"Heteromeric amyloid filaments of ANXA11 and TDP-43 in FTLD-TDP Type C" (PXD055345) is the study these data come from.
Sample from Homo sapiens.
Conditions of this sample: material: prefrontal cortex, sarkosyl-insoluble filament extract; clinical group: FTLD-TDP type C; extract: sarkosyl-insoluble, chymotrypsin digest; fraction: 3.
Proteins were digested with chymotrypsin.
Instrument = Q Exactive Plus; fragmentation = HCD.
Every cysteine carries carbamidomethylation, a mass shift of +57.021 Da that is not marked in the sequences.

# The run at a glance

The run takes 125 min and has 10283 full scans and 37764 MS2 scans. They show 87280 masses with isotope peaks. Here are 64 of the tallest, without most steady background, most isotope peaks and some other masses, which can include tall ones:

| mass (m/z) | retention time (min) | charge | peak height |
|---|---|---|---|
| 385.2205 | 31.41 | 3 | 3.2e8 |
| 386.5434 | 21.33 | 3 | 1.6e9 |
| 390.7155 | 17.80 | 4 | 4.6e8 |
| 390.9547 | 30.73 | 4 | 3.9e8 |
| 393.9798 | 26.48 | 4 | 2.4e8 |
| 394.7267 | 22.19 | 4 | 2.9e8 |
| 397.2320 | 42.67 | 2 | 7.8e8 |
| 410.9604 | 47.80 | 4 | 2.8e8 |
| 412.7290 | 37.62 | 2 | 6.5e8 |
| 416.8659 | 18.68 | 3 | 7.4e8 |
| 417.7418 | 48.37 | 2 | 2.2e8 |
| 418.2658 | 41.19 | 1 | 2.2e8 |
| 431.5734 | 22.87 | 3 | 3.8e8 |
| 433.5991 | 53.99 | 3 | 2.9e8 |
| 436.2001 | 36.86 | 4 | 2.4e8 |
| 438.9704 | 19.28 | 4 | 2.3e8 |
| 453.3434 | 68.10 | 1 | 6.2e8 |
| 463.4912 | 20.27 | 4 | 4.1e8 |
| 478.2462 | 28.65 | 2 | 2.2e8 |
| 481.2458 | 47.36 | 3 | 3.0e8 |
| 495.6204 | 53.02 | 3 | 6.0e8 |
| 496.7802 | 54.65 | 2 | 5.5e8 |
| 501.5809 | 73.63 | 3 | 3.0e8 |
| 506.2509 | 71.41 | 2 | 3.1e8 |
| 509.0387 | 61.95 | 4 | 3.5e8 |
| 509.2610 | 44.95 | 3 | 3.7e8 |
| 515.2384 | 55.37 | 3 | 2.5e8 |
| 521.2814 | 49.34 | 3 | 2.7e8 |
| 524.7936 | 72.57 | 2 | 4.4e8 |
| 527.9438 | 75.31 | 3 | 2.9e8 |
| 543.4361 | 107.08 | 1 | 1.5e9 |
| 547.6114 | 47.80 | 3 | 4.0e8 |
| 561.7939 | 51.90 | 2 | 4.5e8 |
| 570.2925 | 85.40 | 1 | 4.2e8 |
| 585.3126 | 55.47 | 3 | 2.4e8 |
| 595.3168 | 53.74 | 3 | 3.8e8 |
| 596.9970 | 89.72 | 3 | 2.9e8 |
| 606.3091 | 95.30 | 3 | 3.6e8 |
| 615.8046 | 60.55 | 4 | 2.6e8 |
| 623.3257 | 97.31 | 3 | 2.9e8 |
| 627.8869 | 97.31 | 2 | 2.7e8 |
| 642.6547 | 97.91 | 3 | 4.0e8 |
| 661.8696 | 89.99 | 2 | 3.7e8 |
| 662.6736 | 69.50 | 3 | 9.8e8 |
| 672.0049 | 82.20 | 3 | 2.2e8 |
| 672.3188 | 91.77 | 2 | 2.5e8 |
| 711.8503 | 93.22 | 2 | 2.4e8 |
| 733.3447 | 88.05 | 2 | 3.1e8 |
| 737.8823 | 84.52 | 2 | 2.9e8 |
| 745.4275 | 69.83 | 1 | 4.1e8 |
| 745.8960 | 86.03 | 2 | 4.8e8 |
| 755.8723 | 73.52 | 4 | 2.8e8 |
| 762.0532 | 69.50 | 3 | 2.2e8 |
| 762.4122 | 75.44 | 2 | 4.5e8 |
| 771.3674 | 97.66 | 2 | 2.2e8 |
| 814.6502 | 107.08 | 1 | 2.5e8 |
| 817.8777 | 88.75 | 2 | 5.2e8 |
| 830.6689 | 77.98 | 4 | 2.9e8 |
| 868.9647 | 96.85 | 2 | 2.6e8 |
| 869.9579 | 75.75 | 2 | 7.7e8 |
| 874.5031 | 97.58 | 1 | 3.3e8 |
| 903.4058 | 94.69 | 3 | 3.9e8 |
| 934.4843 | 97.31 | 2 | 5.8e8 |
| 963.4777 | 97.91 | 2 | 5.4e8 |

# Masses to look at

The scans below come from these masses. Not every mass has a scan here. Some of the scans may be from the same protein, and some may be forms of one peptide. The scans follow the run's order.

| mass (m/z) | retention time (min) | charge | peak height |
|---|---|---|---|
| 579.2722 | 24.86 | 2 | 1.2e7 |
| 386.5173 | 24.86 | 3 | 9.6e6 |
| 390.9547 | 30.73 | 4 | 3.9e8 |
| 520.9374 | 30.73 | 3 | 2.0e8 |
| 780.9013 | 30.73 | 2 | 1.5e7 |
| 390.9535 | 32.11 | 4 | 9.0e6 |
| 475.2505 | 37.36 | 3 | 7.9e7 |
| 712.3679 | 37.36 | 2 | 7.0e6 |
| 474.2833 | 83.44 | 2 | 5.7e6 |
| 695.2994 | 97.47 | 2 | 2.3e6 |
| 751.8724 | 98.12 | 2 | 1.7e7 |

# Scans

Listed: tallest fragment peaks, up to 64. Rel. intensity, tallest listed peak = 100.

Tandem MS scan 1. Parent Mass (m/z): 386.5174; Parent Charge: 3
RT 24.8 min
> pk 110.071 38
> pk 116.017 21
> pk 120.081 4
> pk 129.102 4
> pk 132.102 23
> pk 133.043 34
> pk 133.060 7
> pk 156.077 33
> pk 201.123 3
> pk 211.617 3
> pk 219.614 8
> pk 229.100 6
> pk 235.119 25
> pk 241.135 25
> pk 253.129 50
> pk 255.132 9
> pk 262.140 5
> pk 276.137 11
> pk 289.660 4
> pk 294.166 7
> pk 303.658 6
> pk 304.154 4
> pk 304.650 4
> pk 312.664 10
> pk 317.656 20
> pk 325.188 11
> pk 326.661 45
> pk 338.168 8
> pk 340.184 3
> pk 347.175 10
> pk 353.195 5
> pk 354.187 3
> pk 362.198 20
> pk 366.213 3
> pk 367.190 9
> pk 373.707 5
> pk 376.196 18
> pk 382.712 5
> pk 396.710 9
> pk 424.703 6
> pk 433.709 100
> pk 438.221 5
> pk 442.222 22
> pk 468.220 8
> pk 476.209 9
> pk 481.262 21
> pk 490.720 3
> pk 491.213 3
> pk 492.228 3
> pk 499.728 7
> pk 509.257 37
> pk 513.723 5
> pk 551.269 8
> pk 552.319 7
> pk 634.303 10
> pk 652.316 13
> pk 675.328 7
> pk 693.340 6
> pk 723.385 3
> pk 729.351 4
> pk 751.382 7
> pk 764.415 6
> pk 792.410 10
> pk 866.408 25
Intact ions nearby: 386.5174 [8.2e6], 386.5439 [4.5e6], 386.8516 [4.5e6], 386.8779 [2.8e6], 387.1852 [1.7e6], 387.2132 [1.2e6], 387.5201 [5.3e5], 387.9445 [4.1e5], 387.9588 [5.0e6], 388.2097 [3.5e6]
Peaks accounted for:
y1 +L 132.102
b2 +HR 294.166
b3^2 +Q 211.617
b4 +E 551.269
b4^2 276.137
b5 +T 652.316
b5^2 326.661
b6 +V 751.382
b6^2 376.196
b7 +D 866.408
b7^2 433.709
b8^2 +C 513.723
b5-H2O 634.303
b5-H2O^2 317.656
b6-H2O^2 367.190
b7-H2O^2 424.703
a6 723.385
int. TV 201.123
immonium H 110.071
immonium C(cam) 133.043
Possible sequences:
1. HRQETVDCL | near certain, 99%
From: Calcium/calmodulin-dependent protein kinase type II subunit alpha (CAMK2A, Q9UQM7) (or a close relative)

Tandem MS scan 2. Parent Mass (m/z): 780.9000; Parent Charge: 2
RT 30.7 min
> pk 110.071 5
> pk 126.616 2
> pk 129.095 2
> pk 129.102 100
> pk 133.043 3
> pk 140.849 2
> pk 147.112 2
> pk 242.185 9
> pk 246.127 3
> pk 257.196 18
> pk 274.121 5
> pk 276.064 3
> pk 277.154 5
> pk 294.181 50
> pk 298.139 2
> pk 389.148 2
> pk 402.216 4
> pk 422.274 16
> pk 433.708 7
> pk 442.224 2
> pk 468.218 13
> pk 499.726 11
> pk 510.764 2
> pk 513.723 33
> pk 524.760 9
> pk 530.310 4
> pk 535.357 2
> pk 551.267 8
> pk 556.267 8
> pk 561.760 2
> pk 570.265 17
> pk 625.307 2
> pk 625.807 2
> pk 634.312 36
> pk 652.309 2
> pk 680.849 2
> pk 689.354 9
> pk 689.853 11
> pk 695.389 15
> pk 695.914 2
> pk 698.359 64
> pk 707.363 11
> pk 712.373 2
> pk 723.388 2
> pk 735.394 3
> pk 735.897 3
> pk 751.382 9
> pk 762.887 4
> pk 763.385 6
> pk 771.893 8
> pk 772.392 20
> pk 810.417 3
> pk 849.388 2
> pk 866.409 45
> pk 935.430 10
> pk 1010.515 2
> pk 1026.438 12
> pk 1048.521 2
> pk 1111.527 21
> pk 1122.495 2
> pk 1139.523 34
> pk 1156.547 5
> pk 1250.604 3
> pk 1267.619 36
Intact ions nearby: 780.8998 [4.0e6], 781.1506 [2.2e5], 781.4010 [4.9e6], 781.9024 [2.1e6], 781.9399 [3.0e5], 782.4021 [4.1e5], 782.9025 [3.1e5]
Relative to scan 1, the neutral mass is about 403.26 Da heavier. Shared peaks include scan 1's b4, b5, b6, b7, b7^2 and b8^2. Moved by the same mass: scan 1's y1 to 535.357 (y4 here).
Peaks accounted for:
y2 +KF 294.181
y3 +K 422.274
y4 +L 535.357
y5 +C 695.389
y6 +D 810.417
y11^2 712.373
b4 551.267
b5 +T 652.309
b6 +V 751.382
b7 +D 866.409
b7^2 433.708
b8 +C 1026.438
b8^2 513.723
b9 +L 1139.523
b9^2 570.265
b10 +K 1267.619
b10^2 634.312
b11^2 +K 698.359
y2-NH3 277.154
b7-NH3 849.388
b9-NH3 1122.495
b10-H2O^2 625.307
b11-H2O^2 689.354
b11-NH3^2 689.853
a6 723.388
a9 1111.527
p-H2O^2 771.893
p-NH3^2 772.392
int. LK 242.185
int. CL-CO 246.127
int. KK 257.196
int. CL 274.121
int. DC 276.064
int. DCL 389.148
int. CLK 402.216
int. CLKK 530.310
immonium H 110.071
immonium C(cam) 133.043
b10-H2O^2 iso1 625.807
Possible sequences:
1. HRQETVDCLKKF | very likely, 95%
From: Calcium/calmodulin-dependent protein kinase type II subunit alpha (CAMK2A, Q9UQM7) (or a close relative)

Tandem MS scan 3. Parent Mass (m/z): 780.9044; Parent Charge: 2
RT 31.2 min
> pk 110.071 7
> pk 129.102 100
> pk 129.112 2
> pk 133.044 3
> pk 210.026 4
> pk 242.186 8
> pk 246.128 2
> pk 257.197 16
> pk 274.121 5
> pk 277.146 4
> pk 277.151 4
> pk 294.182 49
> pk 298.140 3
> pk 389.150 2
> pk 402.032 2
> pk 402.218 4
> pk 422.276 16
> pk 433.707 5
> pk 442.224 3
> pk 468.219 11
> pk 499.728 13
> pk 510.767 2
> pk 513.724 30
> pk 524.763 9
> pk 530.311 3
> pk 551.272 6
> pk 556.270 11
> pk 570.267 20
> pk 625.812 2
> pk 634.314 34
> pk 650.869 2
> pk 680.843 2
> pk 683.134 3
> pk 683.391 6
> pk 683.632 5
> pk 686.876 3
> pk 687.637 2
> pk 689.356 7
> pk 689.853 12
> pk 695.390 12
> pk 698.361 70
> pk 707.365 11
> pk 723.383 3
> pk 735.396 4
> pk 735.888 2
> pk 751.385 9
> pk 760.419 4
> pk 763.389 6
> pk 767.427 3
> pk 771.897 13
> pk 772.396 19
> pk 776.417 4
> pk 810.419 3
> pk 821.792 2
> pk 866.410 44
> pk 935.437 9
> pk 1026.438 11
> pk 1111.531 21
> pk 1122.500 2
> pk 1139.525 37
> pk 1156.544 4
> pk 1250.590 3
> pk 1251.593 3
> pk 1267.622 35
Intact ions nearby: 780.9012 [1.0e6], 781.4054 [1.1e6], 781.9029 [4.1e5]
Same precursor as scan 2. The peaks in common include scan 2's b9^2, b10, b10^2, b11^2, y2, y3, y5 and y6.
Peaks accounted for:
y2 +KF 294.182
y3 +K 422.276
y5 +CL 695.390
y6 +D 810.419
b4 551.272
b6 +TV 751.385
b7 +D 866.410
b7^2 433.707
b8 +C 1026.438
b8^2 513.724
b9 +L 1139.525
b9^2 570.267
b10 +K 1267.622
b10^2 634.314
b11^2 +K 698.361
y2-NH3 277.151
b9-NH3 1122.500
b10-NH3 1250.590
b11-H2O^2 689.356
b11-NH3^2 689.853
a9 1111.531
p-H2O^2 771.897
int. LK 242.186
int. CL-CO 246.128
int. KK 257.197
int. CL 274.121
int. DCL 389.150
int. CLK 402.218
int. CLKK 530.311
immonium H 110.071
immonium R 129.112
immonium C(cam) 133.044
p-H2O^2 iso1 772.396
b10-NH3 iso1 1251.593
Possible sequences:
1. HRQETVDCLKKF | very likely, 95%
From: Calcium/calmodulin-dependent protein kinase type II subunit alpha (CAMK2A, Q9UQM7) (or a close relative)

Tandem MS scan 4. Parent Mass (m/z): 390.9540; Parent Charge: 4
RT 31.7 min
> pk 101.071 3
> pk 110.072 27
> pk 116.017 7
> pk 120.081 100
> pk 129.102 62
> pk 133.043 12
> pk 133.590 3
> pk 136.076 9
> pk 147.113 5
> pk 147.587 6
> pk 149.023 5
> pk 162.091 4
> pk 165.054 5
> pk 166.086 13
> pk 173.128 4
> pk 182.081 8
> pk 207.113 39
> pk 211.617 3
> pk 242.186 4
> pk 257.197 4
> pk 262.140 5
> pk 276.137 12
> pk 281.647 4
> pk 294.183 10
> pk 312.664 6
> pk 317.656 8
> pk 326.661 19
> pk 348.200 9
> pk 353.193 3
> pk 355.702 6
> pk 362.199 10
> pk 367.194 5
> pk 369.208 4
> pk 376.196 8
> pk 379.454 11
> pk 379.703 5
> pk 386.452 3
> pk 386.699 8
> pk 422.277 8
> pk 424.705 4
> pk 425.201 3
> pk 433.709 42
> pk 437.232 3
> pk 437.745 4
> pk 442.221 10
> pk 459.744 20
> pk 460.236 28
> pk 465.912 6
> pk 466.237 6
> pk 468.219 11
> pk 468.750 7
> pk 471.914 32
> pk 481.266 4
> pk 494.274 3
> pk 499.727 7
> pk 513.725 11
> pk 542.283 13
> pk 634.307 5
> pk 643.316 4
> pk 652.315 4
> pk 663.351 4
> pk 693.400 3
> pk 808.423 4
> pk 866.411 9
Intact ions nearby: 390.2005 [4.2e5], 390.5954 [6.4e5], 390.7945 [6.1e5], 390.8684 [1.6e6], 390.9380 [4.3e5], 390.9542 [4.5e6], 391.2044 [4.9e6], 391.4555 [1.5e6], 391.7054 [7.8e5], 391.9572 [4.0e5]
Same neutral mass as scan 2, at another charge. Recurring here: that scan's b5, b7, b7^2, b8^2, y2 and y3.
Peaks accounted for:
y1 +F 166.086
y2 +K 294.183
y3 +K 422.277
y5^2 +CL 348.200
b2^2 +HR 147.587
b3^2 +Q 211.617
b4^2 +E 276.137
b5 +T 652.315
b5^2 326.661
b6^2 +V 376.196
b7 +D 866.411
b7^2 433.709
b8^2 +C 513.725
b11^3 +LKK 465.912
b5-H2O^2 317.656
b6-H2O^2 367.194
b7-H2O^2 424.705
b7-NH3^2 425.201
p-H2O^4 386.452
p-NH3^4 386.699
int. LK 242.186
int. KK 257.197
immonium Q 101.071
immonium H 110.072
immonium F 120.081
immonium C(cam) 133.043
Possible sequences:
1. HRQETVDCLKKF | near certain, 99%
From: Calcium/calmodulin-dependent protein kinase type II subunit alpha (CAMK2A, Q9UQM7) (or a close relative)

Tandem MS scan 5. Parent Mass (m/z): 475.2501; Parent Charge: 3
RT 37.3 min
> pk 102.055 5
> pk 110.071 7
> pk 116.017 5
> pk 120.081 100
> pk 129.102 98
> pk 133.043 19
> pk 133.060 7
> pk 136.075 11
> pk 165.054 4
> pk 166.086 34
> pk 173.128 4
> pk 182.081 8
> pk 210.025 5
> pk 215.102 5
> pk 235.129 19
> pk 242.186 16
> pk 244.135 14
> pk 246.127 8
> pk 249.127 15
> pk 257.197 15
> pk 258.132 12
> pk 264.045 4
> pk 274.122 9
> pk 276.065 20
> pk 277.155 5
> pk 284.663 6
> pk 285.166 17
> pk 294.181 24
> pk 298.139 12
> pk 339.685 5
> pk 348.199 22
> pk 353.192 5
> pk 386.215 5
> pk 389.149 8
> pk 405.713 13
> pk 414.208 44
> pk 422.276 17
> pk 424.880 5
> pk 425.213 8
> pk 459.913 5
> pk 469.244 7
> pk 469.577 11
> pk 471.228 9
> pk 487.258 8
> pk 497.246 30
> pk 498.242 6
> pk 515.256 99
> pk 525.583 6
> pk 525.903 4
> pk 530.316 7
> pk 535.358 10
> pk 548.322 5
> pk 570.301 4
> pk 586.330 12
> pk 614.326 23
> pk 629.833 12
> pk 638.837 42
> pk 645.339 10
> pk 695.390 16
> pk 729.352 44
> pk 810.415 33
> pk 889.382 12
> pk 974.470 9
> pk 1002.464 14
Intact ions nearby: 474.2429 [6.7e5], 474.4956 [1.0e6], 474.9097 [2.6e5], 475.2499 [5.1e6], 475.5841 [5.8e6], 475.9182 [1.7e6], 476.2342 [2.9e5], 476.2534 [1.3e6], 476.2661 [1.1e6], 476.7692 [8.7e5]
Compared with scan 2, the neutral mass is about 137.06 Da lighter. The peaks in common include that scan's y2, y3, y4, y5 and y6. Shifted by that mass: that scan's b4 to 414.208 (b3 here), b5 to 515.256 (b4 here), b6 to 614.326 (b5 here), b7 to 729.352 (b6 here), b8 to 889.382 (b7 here).
Peaks accounted for:
y1 +F 166.086
y2 +K 294.181
y3 +K 422.276
y4 +L 535.358
y5 +C 695.390
y5^2 348.199
y6 +D 810.415
y6^2 405.713
b2 +RQ 285.166
b3 +E 414.208
b4 +T 515.256
b4^2 258.132
b5 +V 614.326
b6 +D 729.352
b7 +C 889.382
b8 +L 1002.464
b10^2 +KK 629.833
y2-NH3 277.155
y5-NH3^2 339.685
b4-H2O 497.246
b4-H2O^2 249.127
a3 386.215
a5 586.330
a8 974.470
p-H2O^3 469.244
p-NH3^3 469.577
int. VD 215.102
int. LK 242.186
int. CL-CO 246.127
int. KK 257.197
int. CL 274.122
int. DC 276.065
int. DCL 389.149
immonium E 102.055
immonium F 120.081
immonium C(cam) 133.043
Possible sequences:
1. RQETVDCLKKF | near certain, 99%
From: Calcium/calmodulin-dependent protein kinase type II subunit alpha (CAMK2A, Q9UQM7) (or a close relative)

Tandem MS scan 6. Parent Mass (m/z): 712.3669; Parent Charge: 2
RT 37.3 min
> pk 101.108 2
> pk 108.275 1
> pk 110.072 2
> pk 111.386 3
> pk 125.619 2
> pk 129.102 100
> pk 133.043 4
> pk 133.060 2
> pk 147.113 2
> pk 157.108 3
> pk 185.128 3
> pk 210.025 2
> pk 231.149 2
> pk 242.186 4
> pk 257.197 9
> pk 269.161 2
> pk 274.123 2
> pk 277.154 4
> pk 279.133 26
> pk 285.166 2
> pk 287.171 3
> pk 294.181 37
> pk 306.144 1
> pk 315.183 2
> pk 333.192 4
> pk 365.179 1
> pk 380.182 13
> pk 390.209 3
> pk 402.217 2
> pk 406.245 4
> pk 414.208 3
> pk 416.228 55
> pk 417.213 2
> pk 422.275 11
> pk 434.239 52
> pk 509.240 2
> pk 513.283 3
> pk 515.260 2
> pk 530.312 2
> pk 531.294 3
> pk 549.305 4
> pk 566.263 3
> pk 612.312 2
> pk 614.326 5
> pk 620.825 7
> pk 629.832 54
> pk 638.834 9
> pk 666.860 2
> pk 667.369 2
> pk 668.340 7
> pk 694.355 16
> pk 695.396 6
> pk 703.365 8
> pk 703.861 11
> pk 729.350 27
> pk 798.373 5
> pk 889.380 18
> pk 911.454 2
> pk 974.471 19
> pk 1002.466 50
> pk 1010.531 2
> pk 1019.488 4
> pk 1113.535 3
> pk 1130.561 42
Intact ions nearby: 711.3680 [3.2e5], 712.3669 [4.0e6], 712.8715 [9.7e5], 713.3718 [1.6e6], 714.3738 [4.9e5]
Same neutral mass as scan 5, in a different charge state and at about the same time. The peaks in common include scan 5's b5, b6, b7, b8, b10^2, y2, y3 and y5.
Peaks accounted for:
y2 +KF 294.181
y3 +K 422.275
y5 +CL 695.396
y8 +TVD 1010.531
b2 +RQ 285.166
b3 +E 414.208
b4 +T 515.260
b5 +V 614.326
b6 +D 729.350
b6^2 365.179
b7 +C 889.380
b8 +L 1002.466
b9 +K 1130.561
b10^2 +K 629.832
y2-NH3 277.154
b9-NH3 1113.535
b10-H2O^2 620.825
a8 974.471
p-H2O^2 703.365
p-NH3^2 703.861
int. LK 242.186
int. KK 257.197
int. CL 274.123
int. CLK 402.217
int. CLKK 530.312
immonium K 101.108
immonium C(cam) 133.043
Possible sequences:
1. RQETVDCLKKF | very likely, 90%
From: Calcium/calmodulin-dependent protein kinase type II subunit alpha (CAMK2A, Q9UQM7) (or a close relative)

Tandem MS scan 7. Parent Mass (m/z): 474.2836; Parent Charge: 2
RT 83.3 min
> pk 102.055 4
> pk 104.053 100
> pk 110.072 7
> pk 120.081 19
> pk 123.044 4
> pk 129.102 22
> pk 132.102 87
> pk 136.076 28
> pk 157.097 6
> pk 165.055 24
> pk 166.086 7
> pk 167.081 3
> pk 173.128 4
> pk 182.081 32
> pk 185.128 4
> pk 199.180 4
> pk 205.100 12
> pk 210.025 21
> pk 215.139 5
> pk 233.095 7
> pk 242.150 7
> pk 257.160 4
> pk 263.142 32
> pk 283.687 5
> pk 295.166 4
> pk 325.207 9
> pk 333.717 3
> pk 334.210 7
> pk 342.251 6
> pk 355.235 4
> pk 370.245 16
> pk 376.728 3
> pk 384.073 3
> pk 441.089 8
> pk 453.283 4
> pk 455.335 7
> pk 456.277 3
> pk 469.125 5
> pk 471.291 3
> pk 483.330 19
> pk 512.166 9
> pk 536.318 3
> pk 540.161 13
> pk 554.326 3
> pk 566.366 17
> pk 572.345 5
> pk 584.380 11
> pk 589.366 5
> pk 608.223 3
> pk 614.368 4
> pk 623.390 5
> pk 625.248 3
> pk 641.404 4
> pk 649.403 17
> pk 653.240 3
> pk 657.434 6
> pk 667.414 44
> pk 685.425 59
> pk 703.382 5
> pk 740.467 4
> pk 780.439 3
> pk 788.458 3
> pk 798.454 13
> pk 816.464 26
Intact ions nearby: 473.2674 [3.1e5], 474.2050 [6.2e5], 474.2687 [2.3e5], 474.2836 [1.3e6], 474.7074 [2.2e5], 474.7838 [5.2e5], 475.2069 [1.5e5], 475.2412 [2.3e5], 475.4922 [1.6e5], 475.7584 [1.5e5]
Peaks accounted for:
y1 +L 132.102
y2 +M 263.142
b3 +KGA 257.160
b4 +I 370.245
b5 +L 483.330
b6 +T 584.380
b7 +T 685.425
b8 +M 816.464
b6-H2O 566.366
b6-H2O^2 283.687
b7-H2O 667.414
b7-H2O^2 334.210
b8-H2O 798.454
a4 342.251
a5 455.335
a7 657.434
int. AI 185.128
int. TM-CO 205.100
int. LT 215.139
int. TM 233.095
int. GAI 242.150
int. GAIL 355.235
immonium M 104.053
Possible sequences:
1. KGAILTTML | near certain, 99%
From: Calcium/calmodulin-dependent protein kinase type II subunit alpha (CAMK2A, Q9UQM7) (or a close relative)

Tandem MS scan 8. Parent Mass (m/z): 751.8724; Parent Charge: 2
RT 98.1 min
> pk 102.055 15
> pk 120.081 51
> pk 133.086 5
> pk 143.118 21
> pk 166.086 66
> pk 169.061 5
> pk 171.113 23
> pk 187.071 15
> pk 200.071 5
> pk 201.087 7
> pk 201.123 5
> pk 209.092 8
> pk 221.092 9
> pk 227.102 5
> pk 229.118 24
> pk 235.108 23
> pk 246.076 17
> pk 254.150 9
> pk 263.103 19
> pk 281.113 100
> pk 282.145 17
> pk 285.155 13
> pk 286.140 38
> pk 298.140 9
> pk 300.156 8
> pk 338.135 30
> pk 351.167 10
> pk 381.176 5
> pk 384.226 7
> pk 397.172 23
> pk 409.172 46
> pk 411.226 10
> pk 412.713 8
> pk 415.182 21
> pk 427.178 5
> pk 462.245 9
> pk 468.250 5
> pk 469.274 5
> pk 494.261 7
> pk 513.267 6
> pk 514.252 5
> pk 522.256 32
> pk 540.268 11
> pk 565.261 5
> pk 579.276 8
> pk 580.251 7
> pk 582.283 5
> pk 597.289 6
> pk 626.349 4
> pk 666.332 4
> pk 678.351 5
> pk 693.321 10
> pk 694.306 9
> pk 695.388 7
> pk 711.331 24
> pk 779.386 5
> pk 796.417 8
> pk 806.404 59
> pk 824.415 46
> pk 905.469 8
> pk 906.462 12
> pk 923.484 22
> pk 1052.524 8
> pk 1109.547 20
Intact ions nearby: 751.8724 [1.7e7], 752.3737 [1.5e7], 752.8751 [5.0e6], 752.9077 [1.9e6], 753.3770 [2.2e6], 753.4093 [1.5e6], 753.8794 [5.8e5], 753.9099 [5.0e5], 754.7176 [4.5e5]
Peaks accounted for:
y1 +F 166.086
y2 +D 281.113
y8 906.462
b2 +EP 227.102
b4 +EA 427.178
b5 +L 540.268
b6 +G 597.289
b7 +N 711.331
b8 +L 824.415
b9 +V 923.484
b10 +E 1052.524
b11 +G 1109.547
y2-H2O 263.103
b2-H2O 209.092
b3-H2O 338.135
b4-H2O 409.172
b5-H2O 522.256
b6-H2O 579.276
b7-H2O 693.321
b7-NH3 694.306
b8-H2O 806.404
b9-H2O 905.469
a1 102.055
a8 796.417
int. LG-CO 143.118
int. EG-H2O 169.061
int. LG 171.113
int. EG 187.071
int. EA 201.087
int. VE-CO 201.123
int. VE 229.118
int. EGL-H2O 282.145
int. LGN 285.155
int. VEG 286.140
int. PEA 298.140
int. EGL 300.156
int. GNLV 384.226
int. PEAL 411.226
int. EGLD 415.182
immonium F 120.081
Possible sequences:
1. EPEALGNLVEGLDF | near certain, 99%
From: Calcium/calmodulin-dependent protein kinase type II subunit alpha (CAMK2A, Q9UQM7)

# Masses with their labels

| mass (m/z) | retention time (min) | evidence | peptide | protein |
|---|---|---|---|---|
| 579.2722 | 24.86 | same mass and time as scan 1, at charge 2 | HRQETVDCL | CAMK2A (or a close relative) |
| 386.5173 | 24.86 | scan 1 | HRQETVDCL | CAMK2A (or a close relative) |
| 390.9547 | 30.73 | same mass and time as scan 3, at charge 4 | HRQETVDCLKKF | CAMK2A (or a close relative) |
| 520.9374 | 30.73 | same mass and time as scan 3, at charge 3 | HRQETVDCLKKF | CAMK2A (or a close relative) |
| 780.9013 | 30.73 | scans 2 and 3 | HRQETVDCLKKF | CAMK2A (or a close relative) |
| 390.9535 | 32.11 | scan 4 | HRQETVDCLKKF | CAMK2A (or a close relative) |
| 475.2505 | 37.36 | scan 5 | RQETVDCLKKF | CAMK2A (or a close relative) |
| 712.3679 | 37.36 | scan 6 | RQETVDCLKKF | CAMK2A (or a close relative) |
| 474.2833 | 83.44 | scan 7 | KGAILTTML | CAMK2A (or a close relative) |
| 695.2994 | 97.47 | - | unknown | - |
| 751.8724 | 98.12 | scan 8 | EPEALGNLVEGLDF | CAMK2A |

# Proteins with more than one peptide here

- Scans 1, 2, 3, 4, 5, 6, 7 and 8: 5 peptides of Calcium/calmodulin-dependent protein kinase type II subunit alpha (CAMK2A, Q9UQM7). These scans cover residues 282-293, 300-308 and 381-394 of its 478 residues. 4 of the peptides could also come from a close relative.